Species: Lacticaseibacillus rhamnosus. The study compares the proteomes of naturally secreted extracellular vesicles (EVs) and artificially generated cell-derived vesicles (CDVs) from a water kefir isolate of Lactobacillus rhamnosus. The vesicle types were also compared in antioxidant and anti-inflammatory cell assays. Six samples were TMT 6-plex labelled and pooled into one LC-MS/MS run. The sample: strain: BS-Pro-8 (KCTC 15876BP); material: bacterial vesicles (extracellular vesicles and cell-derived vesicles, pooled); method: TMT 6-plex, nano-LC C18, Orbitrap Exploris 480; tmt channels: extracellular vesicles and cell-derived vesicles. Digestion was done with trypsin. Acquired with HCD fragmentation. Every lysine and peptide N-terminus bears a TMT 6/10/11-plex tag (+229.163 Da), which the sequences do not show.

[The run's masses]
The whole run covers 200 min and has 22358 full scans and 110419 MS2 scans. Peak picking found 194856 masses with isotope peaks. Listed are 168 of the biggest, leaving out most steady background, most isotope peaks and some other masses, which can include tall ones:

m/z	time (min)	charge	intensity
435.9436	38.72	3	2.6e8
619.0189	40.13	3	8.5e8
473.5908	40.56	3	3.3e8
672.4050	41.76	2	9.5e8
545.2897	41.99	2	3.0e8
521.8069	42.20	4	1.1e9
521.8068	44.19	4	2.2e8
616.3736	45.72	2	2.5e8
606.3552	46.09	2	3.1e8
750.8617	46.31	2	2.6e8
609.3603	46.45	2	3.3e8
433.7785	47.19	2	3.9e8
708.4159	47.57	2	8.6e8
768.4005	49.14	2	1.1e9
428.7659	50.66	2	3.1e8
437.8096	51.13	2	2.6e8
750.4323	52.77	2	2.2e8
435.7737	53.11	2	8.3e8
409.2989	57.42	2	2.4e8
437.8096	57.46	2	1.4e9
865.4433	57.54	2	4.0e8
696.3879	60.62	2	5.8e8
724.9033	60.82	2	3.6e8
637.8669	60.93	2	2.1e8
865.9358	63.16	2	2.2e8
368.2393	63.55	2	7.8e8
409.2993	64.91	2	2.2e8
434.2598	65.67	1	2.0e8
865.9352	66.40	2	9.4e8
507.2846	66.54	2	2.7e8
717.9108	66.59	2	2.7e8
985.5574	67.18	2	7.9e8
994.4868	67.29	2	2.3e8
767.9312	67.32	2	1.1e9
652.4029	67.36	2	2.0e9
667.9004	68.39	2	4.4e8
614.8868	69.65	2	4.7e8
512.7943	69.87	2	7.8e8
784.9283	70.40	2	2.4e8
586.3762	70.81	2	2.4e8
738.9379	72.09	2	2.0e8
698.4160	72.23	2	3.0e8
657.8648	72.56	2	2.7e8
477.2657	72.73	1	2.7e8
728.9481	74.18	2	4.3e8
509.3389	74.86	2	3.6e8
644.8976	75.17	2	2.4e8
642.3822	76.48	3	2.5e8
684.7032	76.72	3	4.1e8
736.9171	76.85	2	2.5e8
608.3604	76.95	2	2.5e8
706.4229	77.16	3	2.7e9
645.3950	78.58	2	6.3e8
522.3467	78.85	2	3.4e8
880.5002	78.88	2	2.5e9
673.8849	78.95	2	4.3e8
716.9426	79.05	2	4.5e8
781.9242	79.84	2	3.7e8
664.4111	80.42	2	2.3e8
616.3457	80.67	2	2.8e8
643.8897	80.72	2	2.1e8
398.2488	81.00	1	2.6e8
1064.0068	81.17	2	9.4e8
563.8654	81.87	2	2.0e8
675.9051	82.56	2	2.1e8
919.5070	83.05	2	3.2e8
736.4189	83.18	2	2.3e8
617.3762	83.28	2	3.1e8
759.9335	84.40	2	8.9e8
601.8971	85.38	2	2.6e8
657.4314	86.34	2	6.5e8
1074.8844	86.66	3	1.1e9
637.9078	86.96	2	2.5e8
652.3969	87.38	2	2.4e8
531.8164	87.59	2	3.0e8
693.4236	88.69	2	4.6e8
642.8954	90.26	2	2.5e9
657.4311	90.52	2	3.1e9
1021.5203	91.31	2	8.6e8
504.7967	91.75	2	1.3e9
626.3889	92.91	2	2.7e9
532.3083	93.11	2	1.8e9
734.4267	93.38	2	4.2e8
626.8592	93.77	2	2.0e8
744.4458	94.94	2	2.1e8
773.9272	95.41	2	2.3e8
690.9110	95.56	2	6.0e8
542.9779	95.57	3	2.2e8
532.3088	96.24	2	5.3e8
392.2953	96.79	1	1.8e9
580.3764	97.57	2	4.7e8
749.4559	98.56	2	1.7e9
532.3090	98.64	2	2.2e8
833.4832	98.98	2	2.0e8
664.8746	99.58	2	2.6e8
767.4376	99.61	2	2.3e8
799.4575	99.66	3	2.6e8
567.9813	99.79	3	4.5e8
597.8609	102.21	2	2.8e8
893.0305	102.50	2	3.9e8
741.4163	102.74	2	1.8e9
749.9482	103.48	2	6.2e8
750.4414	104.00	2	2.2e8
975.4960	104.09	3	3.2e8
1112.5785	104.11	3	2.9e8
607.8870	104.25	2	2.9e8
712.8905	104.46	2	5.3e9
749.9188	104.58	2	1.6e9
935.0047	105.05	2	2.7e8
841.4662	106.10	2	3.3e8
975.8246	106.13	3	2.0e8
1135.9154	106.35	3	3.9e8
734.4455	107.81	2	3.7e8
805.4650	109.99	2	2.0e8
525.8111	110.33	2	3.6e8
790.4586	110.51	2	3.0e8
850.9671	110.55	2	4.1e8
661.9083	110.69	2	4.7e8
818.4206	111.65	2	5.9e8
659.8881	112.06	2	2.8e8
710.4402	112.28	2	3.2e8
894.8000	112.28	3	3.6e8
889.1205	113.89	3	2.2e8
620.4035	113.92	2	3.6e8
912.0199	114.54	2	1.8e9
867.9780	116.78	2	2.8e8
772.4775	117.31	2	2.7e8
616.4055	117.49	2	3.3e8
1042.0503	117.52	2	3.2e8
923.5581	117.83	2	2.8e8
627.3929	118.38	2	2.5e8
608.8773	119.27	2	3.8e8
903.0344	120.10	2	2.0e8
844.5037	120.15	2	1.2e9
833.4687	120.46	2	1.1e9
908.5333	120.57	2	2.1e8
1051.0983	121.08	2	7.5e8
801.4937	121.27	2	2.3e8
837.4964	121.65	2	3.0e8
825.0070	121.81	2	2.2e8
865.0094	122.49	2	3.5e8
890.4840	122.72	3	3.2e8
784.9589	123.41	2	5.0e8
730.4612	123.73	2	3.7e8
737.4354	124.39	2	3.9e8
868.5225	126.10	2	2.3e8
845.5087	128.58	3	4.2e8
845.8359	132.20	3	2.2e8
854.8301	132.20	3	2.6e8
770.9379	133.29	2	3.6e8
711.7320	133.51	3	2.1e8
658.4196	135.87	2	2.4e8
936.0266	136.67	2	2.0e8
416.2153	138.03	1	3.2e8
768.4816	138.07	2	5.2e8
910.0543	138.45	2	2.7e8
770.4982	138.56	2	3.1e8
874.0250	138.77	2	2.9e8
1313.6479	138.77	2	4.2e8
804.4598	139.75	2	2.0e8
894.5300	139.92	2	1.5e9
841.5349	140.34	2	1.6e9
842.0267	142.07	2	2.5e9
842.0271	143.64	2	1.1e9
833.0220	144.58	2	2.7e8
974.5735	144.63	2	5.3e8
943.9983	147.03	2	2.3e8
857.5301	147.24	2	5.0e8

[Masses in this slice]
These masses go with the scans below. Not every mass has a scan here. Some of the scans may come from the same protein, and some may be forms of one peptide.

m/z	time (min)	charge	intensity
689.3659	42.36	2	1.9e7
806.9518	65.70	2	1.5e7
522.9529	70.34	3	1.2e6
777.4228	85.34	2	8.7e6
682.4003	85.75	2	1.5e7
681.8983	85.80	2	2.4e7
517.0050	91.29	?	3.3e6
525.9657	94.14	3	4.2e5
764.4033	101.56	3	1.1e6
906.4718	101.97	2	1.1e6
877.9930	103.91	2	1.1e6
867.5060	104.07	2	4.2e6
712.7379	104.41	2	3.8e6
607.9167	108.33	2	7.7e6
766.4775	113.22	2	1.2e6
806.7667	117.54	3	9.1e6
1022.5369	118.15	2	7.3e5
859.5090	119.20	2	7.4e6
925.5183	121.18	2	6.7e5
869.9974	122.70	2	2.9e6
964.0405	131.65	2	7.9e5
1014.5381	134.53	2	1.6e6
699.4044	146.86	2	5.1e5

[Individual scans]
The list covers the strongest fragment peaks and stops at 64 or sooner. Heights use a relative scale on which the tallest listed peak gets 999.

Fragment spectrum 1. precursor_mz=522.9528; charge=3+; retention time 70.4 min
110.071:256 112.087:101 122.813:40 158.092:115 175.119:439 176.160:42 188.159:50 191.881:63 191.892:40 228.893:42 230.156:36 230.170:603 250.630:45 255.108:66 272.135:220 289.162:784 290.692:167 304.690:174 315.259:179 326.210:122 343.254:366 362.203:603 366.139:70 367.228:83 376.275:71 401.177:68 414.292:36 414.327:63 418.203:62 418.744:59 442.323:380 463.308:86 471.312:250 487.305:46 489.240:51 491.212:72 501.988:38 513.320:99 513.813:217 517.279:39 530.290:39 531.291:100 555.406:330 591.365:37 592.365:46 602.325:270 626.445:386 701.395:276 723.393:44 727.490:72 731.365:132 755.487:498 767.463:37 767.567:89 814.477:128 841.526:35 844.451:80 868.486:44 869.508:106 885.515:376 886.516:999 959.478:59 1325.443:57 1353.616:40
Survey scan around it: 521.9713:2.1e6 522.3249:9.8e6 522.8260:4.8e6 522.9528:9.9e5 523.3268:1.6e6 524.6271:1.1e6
Sequence: IAGHDLEALNER
Estimated confidence: good
Competing matches: IAGHDLEALENR, speculative
Protein: ABC transporter ATP-binding protein (CYJ91_00475, A0AAP8LWK2)
What each peak is under the best match: 110.071 imm. H | 112.087 imm. R-NH3 | 158.092 y1-NH3 | 175.119 y1 | 230.170 tag ion | 304.690 b4^2 | 315.259 a1 | 343.254 b1 | 362.203 b5^2 | 401.177 y3-NH3 | 414.292 b2 | 418.203 y3 | 418.744 b6^2 | 471.312 b3 | 517.279 precursor-NH3^3 | 531.291 y4 | 602.325 y5 | 723.393 b5 | 731.365 y6 | 844.451 y7 | 959.478 y8
Likely also present: LVLAENR, 2+, precursor 522.32. Ions: 289.162 y2 | 442.323 b2 | 489.240 y4 | 555.406 b3 | 626.445 b4 | 701.395 y6 | 755.487 b5

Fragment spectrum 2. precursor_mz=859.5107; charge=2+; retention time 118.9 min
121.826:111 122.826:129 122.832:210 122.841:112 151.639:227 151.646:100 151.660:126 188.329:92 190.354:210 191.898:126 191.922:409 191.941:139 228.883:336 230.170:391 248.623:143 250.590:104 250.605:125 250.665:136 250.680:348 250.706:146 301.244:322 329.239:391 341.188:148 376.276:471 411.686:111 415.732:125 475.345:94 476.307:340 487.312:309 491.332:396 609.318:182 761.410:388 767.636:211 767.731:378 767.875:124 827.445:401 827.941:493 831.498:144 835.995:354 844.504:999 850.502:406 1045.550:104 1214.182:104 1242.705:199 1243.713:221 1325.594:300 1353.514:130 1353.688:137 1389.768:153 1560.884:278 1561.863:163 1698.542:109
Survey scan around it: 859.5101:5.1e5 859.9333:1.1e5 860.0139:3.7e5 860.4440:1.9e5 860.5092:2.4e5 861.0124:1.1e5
Sequence: VFPGSVAGPAMVK
Estimated confidence: good
Competing matches: none
Protein: Bifunctional 2-keto-4-hydroxyglutarate aldolase/2-keto-3-deoxy-6-phosphogluconate aldolase (BWR10_00240, A0A2A5L2L1)
What each peak is: 230.170 tag ion | 301.244 a1 | 329.239 b1 | 376.276 y1 | 475.345 y2 | 476.307 b2 | 831.498 y6 | 850.502 precursor-H2O^2 | 1242.705 y11 | 1243.713 y11 isotope | 1389.768 y12

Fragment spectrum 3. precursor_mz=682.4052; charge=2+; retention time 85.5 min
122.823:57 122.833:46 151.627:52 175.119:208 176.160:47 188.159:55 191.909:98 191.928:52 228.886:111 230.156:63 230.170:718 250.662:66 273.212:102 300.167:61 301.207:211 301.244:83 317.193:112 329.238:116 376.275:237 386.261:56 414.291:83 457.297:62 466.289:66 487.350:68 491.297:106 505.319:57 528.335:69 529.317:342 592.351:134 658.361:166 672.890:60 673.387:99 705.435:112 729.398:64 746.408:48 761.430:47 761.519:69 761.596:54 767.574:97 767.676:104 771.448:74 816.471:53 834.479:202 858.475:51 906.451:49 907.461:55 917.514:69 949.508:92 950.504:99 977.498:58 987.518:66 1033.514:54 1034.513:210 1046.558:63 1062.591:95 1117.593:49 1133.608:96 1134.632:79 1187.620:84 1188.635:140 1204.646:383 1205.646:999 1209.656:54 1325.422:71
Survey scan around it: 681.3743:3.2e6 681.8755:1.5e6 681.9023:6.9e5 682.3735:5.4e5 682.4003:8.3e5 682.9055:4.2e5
Sequence: ALDELSEK selected as M+1
Estimated confidence: good
Competing matches: none
Protein: Bifunctional 2-keto-4-hydroxyglutarate aldolase/2-keto-3-deoxy-6-phosphogluconate aldolase (BWR10_00240, A0A2A5L2L1)
What each peak is: 230.170 tag ion | 273.212 a1 | 301.207 b1 | 376.275 y1 | 414.291 b2 | 505.319 y2 | 529.317 b3 | 592.351 y3 | 658.361 b4 | 672.890 precursor-H2O^2 | 673.387 precursor-NH3^2 | 705.435 y4 | 771.448 b5 | 816.471 y5-H2O | 834.479 y5 | 858.475 b6 | 949.508 y6 | 950.504 y6 isotope | 987.518 b7 | 1062.591 y7

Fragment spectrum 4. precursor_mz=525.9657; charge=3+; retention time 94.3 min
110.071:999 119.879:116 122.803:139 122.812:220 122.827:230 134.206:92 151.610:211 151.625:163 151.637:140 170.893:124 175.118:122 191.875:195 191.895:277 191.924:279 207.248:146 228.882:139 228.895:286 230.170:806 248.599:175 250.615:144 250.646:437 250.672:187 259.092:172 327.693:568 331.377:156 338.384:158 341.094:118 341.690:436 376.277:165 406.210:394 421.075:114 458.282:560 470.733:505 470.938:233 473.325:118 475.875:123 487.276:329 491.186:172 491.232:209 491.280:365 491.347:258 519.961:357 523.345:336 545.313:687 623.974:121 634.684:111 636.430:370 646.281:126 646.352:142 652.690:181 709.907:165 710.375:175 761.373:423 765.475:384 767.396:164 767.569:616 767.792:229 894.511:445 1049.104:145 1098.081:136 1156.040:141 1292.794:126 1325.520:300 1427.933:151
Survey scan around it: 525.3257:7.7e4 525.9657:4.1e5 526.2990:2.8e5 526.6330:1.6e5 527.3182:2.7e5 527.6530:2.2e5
Sequence: LDSHEELKF
Estimated confidence: firm
Competing matches: none
Protein: SHOCT domain-containing protein (CYJ91_12410, A0A249DGF2)
What each peak is: 110.071 imm. H | 230.170 tag ion | 341.690 b4^2 | 406.210 b5^2 | 458.282 b2 | 470.733 b6^2 | 519.961 precursor-H2O^3 | 523.345 y2 | 545.313 b3 | 636.430 y3 | 765.475 y4 | 894.511 y5

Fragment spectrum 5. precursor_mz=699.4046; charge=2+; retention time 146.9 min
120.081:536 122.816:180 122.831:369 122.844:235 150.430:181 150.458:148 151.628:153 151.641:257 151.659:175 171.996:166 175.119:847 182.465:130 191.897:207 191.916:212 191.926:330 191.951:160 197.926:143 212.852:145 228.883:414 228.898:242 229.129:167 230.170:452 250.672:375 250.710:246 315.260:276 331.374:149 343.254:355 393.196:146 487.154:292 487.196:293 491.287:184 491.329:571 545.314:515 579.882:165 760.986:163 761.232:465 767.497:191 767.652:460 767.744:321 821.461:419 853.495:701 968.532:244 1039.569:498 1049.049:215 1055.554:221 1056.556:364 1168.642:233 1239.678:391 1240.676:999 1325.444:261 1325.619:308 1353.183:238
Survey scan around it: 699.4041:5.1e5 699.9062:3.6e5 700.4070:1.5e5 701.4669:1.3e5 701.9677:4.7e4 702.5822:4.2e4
Sequence: LSDYLFALAR
Estimated confidence: firm
Competing matches: none
Protein: Corrinoid adenosyltransferase (BWR10_10960, A0AAQ2MY47)
What each peak is: 120.081 imm. F | 175.119 y1 | 229.129 y2-NH3 | 230.170 tag ion | 315.260 a1 | 343.254 b1 | 545.314 b3 | 821.461 b5 | 853.495 y7 | 968.532 b6 | 1039.569 b7 | 1055.554 y9

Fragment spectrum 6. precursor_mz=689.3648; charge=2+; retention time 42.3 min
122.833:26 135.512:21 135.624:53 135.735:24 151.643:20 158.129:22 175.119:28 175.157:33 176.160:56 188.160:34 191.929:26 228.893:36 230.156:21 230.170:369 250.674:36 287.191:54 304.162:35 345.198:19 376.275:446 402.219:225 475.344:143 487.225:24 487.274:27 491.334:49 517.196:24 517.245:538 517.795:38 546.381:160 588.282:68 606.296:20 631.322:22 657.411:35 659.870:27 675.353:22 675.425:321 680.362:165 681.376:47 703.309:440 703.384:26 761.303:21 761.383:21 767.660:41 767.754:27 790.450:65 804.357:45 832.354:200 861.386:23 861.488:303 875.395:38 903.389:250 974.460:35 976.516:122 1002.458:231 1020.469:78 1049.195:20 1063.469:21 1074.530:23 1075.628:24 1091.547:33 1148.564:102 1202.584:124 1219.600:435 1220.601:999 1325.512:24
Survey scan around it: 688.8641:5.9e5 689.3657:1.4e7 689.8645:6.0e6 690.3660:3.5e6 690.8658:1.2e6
Sequence: GDDADEAVK
Estimated confidence: firm
Competing matches: none
Protein: Bifunctional 2-keto-4-hydroxyglutarate aldolase/2-keto-3-deoxy-6-phosphogluconate aldolase (BWR10_00240, A0A2A5L2L1)
What each peak is: 230.170 tag ion | 287.191 b1 | 376.275 y1 | 402.219 b2 | 475.344 y2 | 517.245 b3 | 546.381 y3 | 588.282 b4 | 657.411 y4-H2O | 675.425 y4 | 680.362 precursor-H2O^2 | 703.309 b5 | 790.450 y5 | 804.357 a6 | 832.354 b6 | 861.488 y6 | 875.395 a7 | 903.389 b7 | 974.460 a8 | 976.516 y7 | 1002.458 b8 | 1091.547 y8

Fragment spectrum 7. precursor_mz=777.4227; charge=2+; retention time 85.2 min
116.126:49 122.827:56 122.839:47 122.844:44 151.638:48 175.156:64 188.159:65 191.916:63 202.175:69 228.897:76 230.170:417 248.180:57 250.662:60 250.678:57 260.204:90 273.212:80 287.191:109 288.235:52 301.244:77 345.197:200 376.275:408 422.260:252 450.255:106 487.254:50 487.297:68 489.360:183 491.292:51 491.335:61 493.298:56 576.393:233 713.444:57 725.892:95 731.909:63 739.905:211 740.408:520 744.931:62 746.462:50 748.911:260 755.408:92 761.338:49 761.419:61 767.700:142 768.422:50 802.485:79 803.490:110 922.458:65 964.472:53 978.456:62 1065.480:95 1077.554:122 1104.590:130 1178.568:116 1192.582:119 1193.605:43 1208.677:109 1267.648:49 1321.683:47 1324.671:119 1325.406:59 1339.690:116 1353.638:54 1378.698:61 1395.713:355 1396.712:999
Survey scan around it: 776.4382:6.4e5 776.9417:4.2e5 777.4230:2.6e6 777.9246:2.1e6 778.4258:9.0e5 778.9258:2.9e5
Sequence: no peptide assigned

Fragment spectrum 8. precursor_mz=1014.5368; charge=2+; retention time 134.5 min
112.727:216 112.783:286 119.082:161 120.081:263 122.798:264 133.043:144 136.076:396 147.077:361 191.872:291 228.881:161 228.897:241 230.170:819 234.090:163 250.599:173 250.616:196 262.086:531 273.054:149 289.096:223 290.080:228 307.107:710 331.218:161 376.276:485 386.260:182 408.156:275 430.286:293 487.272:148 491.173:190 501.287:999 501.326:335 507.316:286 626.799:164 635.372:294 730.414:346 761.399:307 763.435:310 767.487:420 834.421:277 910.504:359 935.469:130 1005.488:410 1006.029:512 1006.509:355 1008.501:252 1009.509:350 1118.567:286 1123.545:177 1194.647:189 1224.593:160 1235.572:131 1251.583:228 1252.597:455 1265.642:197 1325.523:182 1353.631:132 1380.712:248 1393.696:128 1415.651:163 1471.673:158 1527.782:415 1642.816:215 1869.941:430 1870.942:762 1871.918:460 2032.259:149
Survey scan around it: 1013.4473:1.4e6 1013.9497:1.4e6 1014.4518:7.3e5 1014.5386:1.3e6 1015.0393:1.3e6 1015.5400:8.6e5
Sequence: GVDFGEGNIFQQMK
Estimated confidence: firm
Competing matches: none
Protein: Energy-coupling factor transporter transmembrane protein EcfT (ecfT, A0AAP8IXV3)
What each peak is: 120.081 imm. F | 230.170 tag ion | 376.276 y1 | 386.260 b2 | 501.287 b3 | 507.316 y2 | 635.372 y3 | 763.435 y4 | 834.421 b6 | 910.504 y5 | 1005.488 b8 | 1006.029 precursor-NH3^2 | 1118.567 b9 | 1194.647 y8 | 1265.642 b10 | 1380.712 y10 | 1393.696 b11 | 1527.782 y11 | 1642.816 y12

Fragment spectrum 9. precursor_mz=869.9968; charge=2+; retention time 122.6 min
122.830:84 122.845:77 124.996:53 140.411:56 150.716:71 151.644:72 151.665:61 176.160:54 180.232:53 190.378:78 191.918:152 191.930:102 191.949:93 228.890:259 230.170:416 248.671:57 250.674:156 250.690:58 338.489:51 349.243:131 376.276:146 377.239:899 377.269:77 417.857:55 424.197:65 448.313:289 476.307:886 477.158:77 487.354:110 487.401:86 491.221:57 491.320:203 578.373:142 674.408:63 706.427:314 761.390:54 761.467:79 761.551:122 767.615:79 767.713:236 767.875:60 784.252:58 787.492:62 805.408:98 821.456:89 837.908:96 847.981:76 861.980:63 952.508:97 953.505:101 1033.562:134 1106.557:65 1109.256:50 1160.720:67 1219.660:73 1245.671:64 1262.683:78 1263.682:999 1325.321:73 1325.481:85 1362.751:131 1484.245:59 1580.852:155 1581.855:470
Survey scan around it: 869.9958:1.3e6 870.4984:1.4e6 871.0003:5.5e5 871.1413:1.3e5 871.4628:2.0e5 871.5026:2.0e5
Sequence: FVPTLMDQTTK
Estimated confidence: firm
Competing matches: none
Protein: Energy-coupling factor transporter transmembrane protein EcfT (ecfT, A0AAP8IXV3)
What each peak is: 230.170 tag ion | 349.243 a1 | 376.276 y1 | 377.239 b1 | 448.313 a2 | 476.307 b2 | 578.373 y3 | 674.408 b4 | 706.427 y4 | 787.492 b5 | 821.456 y5 | 1033.562 b7 | 1245.671 y9-H2O | 1263.682 y9 | 1362.751 y10

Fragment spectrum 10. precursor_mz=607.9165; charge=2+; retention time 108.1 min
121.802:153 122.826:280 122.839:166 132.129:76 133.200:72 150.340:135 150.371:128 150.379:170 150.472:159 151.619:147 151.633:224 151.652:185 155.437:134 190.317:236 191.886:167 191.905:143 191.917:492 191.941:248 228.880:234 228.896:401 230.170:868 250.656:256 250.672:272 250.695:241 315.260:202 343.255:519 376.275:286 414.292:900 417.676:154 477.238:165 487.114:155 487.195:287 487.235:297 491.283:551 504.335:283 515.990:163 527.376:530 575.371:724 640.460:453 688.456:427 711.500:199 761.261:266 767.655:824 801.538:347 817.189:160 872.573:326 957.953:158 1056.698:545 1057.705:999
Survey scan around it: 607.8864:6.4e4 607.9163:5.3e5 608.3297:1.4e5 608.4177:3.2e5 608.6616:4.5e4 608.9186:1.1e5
Sequence: LAIIAGAK
Estimated confidence: good
Competing matches: none
Protein: Bifunctional 2-keto-4-hydroxyglutarate aldolase/2-keto-3-deoxy-6-phosphogluconate aldolase (BWR10_00240, A0A2A5L2L1)
What each peak is: 230.170 tag ion | 315.260 a1 | 343.255 b1 | 376.275 y1 | 414.292 b2 | 504.335 y3 | 527.376 b3 | 575.371 y4 | 640.460 b4 | 688.456 y5 | 711.500 b5 | 801.538 y6 | 872.573 y7

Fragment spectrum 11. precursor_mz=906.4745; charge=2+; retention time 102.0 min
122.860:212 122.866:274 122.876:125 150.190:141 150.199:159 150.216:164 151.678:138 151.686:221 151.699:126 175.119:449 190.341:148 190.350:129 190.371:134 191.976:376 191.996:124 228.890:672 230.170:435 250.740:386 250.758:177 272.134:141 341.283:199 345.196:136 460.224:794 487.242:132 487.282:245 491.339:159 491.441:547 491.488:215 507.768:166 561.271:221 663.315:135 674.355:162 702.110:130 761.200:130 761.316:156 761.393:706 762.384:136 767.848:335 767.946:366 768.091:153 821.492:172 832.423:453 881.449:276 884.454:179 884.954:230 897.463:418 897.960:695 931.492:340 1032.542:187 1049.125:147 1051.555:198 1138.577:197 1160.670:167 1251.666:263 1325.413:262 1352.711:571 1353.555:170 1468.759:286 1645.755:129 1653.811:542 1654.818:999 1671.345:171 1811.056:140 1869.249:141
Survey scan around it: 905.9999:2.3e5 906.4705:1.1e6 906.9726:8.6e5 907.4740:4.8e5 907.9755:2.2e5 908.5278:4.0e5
Sequence: DDTLSAVTLQYSNR
Estimated confidence: firm
Competing matches: none
Protein: Corrinoid adenosyltransferase (BWR10_10960, A0AAQ2MY47)
What each peak is: 175.119 y1 | 230.170 tag ion | 272.134 y2-NH3 | 345.196 b1 | 460.224 b2 | 561.271 b3 | 674.355 b4 | 761.393 b5 | 762.384 y6-H2O | 832.423 b6 | 881.449 y7 | 897.463 precursor-H2O^2 | 897.960 precursor-NH3^2 | 931.492 b7 | 1032.542 b8 | 1051.555 y9 | 1138.577 y10 | 1251.666 y11 | 1352.711 y12

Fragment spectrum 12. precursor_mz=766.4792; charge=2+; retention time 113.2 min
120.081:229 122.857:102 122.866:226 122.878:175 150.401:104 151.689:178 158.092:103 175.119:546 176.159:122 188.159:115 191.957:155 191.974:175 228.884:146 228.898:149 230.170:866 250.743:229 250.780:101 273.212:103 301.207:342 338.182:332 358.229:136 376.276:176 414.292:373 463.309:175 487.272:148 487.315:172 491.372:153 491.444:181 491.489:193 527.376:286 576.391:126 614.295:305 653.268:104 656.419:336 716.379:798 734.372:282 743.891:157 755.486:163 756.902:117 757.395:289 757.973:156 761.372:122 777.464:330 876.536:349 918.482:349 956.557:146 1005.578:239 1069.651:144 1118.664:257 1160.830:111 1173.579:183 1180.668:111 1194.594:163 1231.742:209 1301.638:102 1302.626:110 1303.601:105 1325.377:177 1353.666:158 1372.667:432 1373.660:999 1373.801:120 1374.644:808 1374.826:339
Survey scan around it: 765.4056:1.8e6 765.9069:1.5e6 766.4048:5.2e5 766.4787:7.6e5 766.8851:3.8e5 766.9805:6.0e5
Sequence: AILEVSNLSK
Estimated confidence: firm
Competing matches: none
Protein: ABC transporter ATP-binding protein (CYJ91_00475, A0AAP8LWK2)
What each peak is: 230.170 tag ion | 273.212 a1 | 301.207 b1 | 376.276 y1 | 414.292 b2 | 463.309 y2 | 527.376 b3 | 576.391 y3 | 656.419 b4 | 755.486 b5 | 777.464 y5 | 876.536 y6 | 956.557 b7 | 1005.578 y7 | 1069.651 b8 | 1118.664 y8 | 1231.742 y9

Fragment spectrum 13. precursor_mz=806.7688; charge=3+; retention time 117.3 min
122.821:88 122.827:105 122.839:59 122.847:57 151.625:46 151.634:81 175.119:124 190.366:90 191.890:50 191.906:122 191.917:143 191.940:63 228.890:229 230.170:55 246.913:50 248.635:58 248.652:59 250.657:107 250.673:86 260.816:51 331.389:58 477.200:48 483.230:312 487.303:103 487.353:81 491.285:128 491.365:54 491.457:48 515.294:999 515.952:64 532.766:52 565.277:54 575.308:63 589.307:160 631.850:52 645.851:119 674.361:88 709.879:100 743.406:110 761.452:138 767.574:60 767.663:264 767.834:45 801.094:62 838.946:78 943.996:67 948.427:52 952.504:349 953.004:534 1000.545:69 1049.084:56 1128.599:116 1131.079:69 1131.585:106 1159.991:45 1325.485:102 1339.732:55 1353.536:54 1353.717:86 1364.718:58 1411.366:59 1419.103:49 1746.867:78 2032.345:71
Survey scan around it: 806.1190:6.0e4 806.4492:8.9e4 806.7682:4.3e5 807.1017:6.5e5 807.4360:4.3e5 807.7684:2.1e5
Sequence: YGDREDVLIGAGTVLDPATAR
Estimated confidence: firm
Competing matches: none
Protein: Bifunctional 2-keto-4-hydroxyglutarate aldolase/2-keto-3-deoxy-6-phosphogluconate aldolase (BWR10_00240, A0A2A5L2L1)
What each peak is: 175.119 y1 | 230.170 tag ion | 483.230 b6^2 | 515.294 y5 | 532.766 b7^2 | 565.277 b3 | 589.307 b8^2 | 645.851 b9^2 | 674.361 b10^2 | 709.879 b11^2 | 743.406 y7 | 801.094 precursor-NH3^3 | 943.996 b16-NH3^2 | 948.427 b6-NH3 | 952.504 b16^2 | 953.004 b16^2 isotope | 1000.545 y10 | 1128.599 y12

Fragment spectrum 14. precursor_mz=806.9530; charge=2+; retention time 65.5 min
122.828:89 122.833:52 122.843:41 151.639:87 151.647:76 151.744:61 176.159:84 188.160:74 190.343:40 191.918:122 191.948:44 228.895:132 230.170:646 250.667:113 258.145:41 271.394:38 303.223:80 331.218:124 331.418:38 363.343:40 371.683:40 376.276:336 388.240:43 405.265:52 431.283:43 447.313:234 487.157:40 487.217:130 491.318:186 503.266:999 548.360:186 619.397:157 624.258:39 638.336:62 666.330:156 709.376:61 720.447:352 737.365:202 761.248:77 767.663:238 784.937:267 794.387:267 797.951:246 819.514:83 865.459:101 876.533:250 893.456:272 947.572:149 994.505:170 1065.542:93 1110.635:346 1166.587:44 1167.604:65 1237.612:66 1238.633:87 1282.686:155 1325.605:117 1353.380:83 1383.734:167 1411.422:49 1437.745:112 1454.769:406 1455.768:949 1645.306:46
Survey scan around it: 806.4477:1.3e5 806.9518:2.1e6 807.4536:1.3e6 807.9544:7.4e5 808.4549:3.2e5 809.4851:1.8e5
Sequence: TGDYAGVTATAK
Estimated confidence: firm
Competing matches: none
Protein: Bifunctional 2-keto-4-hydroxyglutarate aldolase/2-keto-3-deoxy-6-phosphogluconate aldolase (BWR10_00240, A0A2A5L2L1)
What each peak is: 230.170 tag ion | 258.145 int(GVT) | 303.223 a1 | 331.218 b1 | 376.276 y1 | 388.240 b2 | 447.313 y2 | 503.266 b3 | 548.360 y3 | 619.397 y4 | 638.336 a4 | 666.330 b4 | 709.376 a5 | 720.447 y5 | 737.365 b5 | 794.387 b6 | 797.951 precursor-H2O^2 | 819.514 y6 | 865.459 a7 | 876.533 y7 | 893.456 b7 | 947.572 y8 | 994.505 b8 | 1065.542 b9 | 1110.635 y9 | 1166.587 b10 | 1282.686 y11

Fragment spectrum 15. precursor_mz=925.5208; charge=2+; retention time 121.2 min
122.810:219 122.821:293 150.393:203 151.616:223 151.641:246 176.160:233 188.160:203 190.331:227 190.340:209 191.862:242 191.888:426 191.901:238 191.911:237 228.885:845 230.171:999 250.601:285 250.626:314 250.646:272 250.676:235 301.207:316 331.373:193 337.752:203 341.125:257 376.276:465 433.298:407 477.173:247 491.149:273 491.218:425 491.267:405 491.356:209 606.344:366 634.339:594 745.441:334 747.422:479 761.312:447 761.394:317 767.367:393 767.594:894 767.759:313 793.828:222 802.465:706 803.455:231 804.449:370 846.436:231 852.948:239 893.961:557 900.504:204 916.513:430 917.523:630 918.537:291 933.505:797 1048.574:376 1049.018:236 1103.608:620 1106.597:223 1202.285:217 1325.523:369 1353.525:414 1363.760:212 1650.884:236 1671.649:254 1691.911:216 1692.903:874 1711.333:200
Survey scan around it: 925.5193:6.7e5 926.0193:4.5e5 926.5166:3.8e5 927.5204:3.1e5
Sequence: AGEFIGIMGPSGAGK
Estimated confidence: firm
Competing matches: none
Protein: ABC transporter ATP-binding protein (CYJ91_00475, A0AAP8LWK2)
What each peak is: 230.171 tag ion | 301.207 b1 | 376.276 y1 | 433.298 y2 | 606.344 a4 | 634.339 b4 | 745.441 y6 | 747.422 b5 | 802.465 y7 | 804.449 b6 | 916.513 precursor-H2O^2 | 917.523 b7 | 933.505 y8 | 1048.574 b8 | 1103.608 y10 | 1363.760 y12

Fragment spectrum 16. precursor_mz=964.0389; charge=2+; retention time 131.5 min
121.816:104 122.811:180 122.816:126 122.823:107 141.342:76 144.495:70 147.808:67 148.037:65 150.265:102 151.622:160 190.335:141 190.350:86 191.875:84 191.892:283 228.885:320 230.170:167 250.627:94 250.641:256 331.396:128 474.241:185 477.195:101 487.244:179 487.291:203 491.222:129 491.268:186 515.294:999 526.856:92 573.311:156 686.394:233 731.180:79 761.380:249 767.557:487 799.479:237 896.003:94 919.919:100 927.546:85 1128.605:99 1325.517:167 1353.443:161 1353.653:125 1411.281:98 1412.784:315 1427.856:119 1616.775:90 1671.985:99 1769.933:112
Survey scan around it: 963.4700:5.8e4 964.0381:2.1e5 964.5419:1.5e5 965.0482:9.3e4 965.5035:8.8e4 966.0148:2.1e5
Sequence: EDVLIGAGTVLDPATAR
Estimated confidence: good
Competing matches: none
Protein: Bifunctional 2-keto-4-hydroxyglutarate aldolase/2-keto-3-deoxy-6-phosphogluconate aldolase (BWR10_00240, A0A2A5L2L1)
What each peak is: 230.170 tag ion | 474.241 b2 | 515.294 y5 | 573.311 b3 | 686.394 b4 | 799.479 b5 | 927.546 b7 | 1128.605 y12 | 1412.784 b12

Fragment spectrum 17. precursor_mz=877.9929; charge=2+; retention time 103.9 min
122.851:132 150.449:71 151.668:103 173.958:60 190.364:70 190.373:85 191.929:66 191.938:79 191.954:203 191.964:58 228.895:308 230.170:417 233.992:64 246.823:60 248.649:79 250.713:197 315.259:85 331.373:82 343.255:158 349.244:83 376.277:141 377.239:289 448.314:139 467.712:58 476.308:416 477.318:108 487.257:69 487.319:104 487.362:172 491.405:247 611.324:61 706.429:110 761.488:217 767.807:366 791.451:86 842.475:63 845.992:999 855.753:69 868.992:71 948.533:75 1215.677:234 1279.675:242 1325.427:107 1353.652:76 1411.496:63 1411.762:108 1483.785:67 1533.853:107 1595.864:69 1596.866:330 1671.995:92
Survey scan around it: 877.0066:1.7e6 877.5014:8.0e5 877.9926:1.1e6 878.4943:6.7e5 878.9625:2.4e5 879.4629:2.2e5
Compared with scan 9, this peptide measures about 15.99 Da heavier. The peaks in common include that scan's b1, b2, y1 and y4. Shifted by that mass: that scan's y9 to 1279.675.
Sequence: FVPTLM[Oxidation]DQTTK
Estimated confidence: firm
Competing matches: none
Protein: Energy-coupling factor transporter transmembrane protein EcfT (ecfT, A0AAP8IXV3)
What each peak is: 230.170 tag ion | 349.244 a1 | 376.277 y1 | 377.239 b1 | 448.314 a2 | 476.308 b2 | 706.429 y4 | 845.992 precursor-CH4SO^2 | 868.992 precursor-H2O^2 | 1215.677 y9-CH4SO | 1279.675 y9

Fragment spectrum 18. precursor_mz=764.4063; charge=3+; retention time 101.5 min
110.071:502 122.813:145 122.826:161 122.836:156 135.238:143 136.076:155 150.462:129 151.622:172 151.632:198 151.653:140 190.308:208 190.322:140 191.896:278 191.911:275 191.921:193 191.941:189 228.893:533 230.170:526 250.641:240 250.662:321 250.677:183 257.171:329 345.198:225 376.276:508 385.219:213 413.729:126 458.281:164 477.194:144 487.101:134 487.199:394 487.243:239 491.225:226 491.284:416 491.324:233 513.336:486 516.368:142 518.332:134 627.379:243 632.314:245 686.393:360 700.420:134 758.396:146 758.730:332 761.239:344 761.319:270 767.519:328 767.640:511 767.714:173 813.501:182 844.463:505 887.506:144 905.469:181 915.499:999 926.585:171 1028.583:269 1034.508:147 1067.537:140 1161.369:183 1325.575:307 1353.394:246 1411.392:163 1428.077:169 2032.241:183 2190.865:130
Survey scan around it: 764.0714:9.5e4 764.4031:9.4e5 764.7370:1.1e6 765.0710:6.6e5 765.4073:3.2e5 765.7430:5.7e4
Sequence: DLLDTGAITQEDYNHK
Estimated confidence: firm
Competing matches: none
Protein: SHOCT domain-containing protein (CYJ91_12410, A0A249DGF2)
What each peak is: 110.071 imm. H | 136.076 imm. Y | 230.170 tag ion | 257.171 y2^2 | 345.198 b1 | 376.276 y1 | 458.281 b2 | 513.336 y2 | 627.379 y3 | 632.314 y8^2 | 686.393 b4 | 758.396 precursor-H2O^3 | 758.730 precursor-NH3^3 | 844.463 b6 | 887.506 a7 | 905.469 y5 | 915.499 b7 | 1028.583 b8 | 1034.508 y6

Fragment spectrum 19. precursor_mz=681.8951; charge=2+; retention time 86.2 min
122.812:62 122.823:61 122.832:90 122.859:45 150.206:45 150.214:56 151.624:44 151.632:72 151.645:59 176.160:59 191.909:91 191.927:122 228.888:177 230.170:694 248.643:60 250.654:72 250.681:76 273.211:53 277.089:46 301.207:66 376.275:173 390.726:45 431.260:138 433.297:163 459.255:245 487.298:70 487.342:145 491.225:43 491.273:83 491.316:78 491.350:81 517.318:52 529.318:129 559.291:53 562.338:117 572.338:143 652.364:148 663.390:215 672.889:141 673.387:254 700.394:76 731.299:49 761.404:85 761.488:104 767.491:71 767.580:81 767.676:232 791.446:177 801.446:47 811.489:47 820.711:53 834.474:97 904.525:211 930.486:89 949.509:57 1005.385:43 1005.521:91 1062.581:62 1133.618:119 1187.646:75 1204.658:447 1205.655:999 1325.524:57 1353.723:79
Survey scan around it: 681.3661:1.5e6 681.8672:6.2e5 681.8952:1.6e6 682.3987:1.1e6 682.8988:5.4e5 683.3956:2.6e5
Sequence: ALDELSEK
Estimated confidence: tentative
Competing matches: none
Protein: Bifunctional 2-keto-4-hydroxyglutarate aldolase/2-keto-3-deoxy-6-phosphogluconate aldolase (BWR10_00240, A0A2A5L2L1), if the peptide is right
What each peak is: 230.170 tag ion | 273.211 a1 | 301.207 b1 | 376.275 y1 | 529.318 b3 | 672.889 precursor-H2O^2 | 673.387 precursor-NH3^2 | 834.474 y5 | 949.509 y6 | 1062.581 y7

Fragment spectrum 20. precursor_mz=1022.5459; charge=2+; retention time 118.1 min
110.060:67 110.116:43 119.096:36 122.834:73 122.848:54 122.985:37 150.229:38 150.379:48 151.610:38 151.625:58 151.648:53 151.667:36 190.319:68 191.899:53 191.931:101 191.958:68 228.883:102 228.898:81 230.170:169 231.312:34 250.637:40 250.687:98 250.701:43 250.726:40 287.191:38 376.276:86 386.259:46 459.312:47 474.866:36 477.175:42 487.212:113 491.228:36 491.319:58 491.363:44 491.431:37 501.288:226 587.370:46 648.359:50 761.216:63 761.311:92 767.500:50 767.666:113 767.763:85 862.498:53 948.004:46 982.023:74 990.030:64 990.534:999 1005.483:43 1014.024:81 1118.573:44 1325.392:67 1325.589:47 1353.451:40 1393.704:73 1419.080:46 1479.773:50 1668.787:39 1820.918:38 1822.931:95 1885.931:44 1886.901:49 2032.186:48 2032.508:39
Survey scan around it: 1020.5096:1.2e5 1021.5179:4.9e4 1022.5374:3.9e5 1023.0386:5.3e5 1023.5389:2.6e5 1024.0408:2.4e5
Compared with scan 8, the neutral mass is about 16.02 Da heavier. Shared peaks include scan 8's b2, b3, b8, b9, b11 and y1.
Sequence: GVDFGEGNIFQQM[Oxidation]K
Estimated confidence: good
Competing matches: none
Protein: Energy-coupling factor transporter transmembrane protein EcfT (ecfT, A0AAP8IXV3)
What each peak is: 230.170 tag ion | 287.191 b1 | 376.276 y1 | 386.259 b2 | 459.312 y2-CH4SO | 501.288 b3 | 587.370 y3-CH4SO | 648.359 b4 | 862.498 y5-CH4SO | 990.534 precursor-CH4SO^2 | 1005.483 b8 | 1014.024 precursor-NH3^2 | 1118.573 b9 | 1393.704 b11 | 1479.773 y11-CH4SO | 1668.787 b13

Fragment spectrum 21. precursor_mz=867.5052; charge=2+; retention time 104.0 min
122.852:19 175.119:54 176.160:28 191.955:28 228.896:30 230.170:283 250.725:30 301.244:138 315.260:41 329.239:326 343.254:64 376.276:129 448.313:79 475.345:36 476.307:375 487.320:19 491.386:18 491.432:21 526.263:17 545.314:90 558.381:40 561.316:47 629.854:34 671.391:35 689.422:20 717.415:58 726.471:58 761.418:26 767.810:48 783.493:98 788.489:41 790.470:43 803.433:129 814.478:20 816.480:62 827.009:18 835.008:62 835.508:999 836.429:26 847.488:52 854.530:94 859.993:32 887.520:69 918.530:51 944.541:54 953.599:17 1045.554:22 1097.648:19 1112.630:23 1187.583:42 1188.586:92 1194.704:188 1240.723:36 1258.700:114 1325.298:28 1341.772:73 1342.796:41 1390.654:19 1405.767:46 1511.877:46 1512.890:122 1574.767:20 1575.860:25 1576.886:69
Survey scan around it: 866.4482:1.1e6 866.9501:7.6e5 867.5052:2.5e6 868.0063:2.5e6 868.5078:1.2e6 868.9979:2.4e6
Compared with scan 2, this peptide measures about 15.99 Da heavier. Shared peaks include scan 2's b1, b2, y1 and y2. Shifted by that mass: scan 2's y6 to 847.488, y11 to 1258.700, y12 to 1405.767.
Sequence: VFPGSVAGPAM[Oxidation]VK
Estimated confidence: firm
Competing matches: none
Protein: Bifunctional 2-keto-4-hydroxyglutarate aldolase/2-keto-3-deoxy-6-phosphogluconate aldolase (BWR10_00240, A0A2A5L2L1)
What each peak is: 230.170 tag ion | 301.244 a1 | 329.239 b1 | 376.276 y1 | 448.313 a2 | 475.345 y2 | 476.307 b2 | 558.381 y3-CH4SO | 629.854 y11^2 | 689.422 a5 | 717.415 b5 | 726.471 y5-CH4SO | 783.493 y6-CH4SO | 788.489 a6 | 790.470 y5 | 816.480 b6 | 835.508 precursor-CH4SO^2 | 847.488 y6 | 854.530 y7-CH4SO | 887.520 b7 | 918.530 y7 | 944.541 b8 | 953.599 y8-CH4SO | 1097.648 y10-CH4SO | 1112.630 b10 | 1194.704 y11-CH4SO | 1258.700 y11 | 1341.772 y12-CH4SO | 1405.767 y12

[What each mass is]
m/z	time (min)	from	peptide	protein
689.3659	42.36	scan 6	GDDADEAVK	Bifunctional 2-keto-4-hydroxyglutarate aldolase/2-keto-3-deoxy-6-phosphogluconate aldolase (A0A2A5L2L1)
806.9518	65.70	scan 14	TGDYAGVTATAK	Bifunctional 2-keto-4-hydroxyglutarate aldolase/2-keto-3-deoxy-6-phosphogluconate aldolase (A0A2A5L2L1)
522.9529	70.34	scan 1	IAGHDLEALNER	ABC transporter ATP-binding protein (A0AAP8LWK2)
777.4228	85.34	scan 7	unknown	-
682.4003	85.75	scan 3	ALDELSEK selected as M+1	Bifunctional 2-keto-4-hydroxyglutarate aldolase/2-keto-3-deoxy-6-phosphogluconate aldolase (A0A2A5L2L1)
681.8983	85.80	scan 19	ALDELSEK (only a guess)	Bifunctional 2-keto-4-hydroxyglutarate aldolase/2-keto-3-deoxy-6-phosphogluconate aldolase (A0A2A5L2L1), if the peptide is right
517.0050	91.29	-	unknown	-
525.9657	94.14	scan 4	LDSHEELKF	SHOCT domain-containing protein (A0A249DGF2)
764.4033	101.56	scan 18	DLLDTGAITQEDYNHK	SHOCT domain-containing protein (A0A249DGF2)
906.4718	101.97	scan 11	DDTLSAVTLQYSNR	Corrinoid adenosyltransferase (A0AAQ2MY47)
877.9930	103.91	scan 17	FVPTLM[Oxidation]DQTTK	ecfT
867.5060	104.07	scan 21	VFPGSVAGPAM[Oxidation]VK	Bifunctional 2-keto-4-hydroxyglutarate aldolase/2-keto-3-deoxy-6-phosphogluconate aldolase (A0A2A5L2L1)
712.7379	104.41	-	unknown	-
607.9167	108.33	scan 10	LAIIAGAK	Bifunctional 2-keto-4-hydroxyglutarate aldolase/2-keto-3-deoxy-6-phosphogluconate aldolase (A0A2A5L2L1)
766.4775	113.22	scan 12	AILEVSNLSK	ABC transporter ATP-binding protein (A0AAP8LWK2)
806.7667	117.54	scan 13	YGDREDVLIGAGTVLDPATAR	Bifunctional 2-keto-4-hydroxyglutarate aldolase/2-keto-3-deoxy-6-phosphogluconate aldolase (A0A2A5L2L1)
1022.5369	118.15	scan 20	GVDFGEGNIFQQM[Oxidation]K	ecfT
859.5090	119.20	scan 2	VFPGSVAGPAMVK	Bifunctional 2-keto-4-hydroxyglutarate aldolase/2-keto-3-deoxy-6-phosphogluconate aldolase (A0A2A5L2L1)
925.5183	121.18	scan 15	AGEFIGIMGPSGAGK	ABC transporter ATP-binding protein (A0AAP8LWK2)
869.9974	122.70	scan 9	FVPTLMDQTTK	ecfT
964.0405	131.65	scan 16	EDVLIGAGTVLDPATAR	Bifunctional 2-keto-4-hydroxyglutarate aldolase/2-keto-3-deoxy-6-phosphogluconate aldolase (A0A2A5L2L1)
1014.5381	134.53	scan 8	GVDFGEGNIFQQMK	ecfT
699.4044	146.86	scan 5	LSDYLFALAR	Corrinoid adenosyltransferase (A0AAQ2MY47)

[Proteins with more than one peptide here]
- Scans 1, 12 and 15: 3 peptides of ABC transporter ATP-binding protein (CYJ91_00475, A0AAP8LWK2). These scans cover residues 2-11, 32-46 and 66-77 of its 256 residues.
- Scans 2, 3, 6, 10, 13, 14, 16 and 21: 7 peptides of Bifunctional 2-keto-4-hydroxyglutarate aldolase/2-keto-3-deoxy-6-phosphogluconate aldolase (BWR10_00240, A0A2A5L2L1). These scans cover residues 21-29, 54-90, 135-147 and 192-203 of its 216 residues. Scan 19 may belong here too.
- Scans 4 and 18: 2 peptides of SHOCT domain-containing protein (CYJ91_12410, A0A249DGF2). These scans cover residues 75-90 and 97-105 of its 105 residues.
- Scans 5 and 11: 2 peptides of Corrinoid adenosyltransferase (BWR10_10960, A0AAQ2MY47). These scans cover residues 141-164 of its 178 residues.
- Scans 8, 9, 17 and 20: 2 peptides of Energy-coupling factor transporter transmembrane protein EcfT (ecfT, A0AAP8IXV3). These scans cover residues 166-176 and 185-198 of its 265 residues.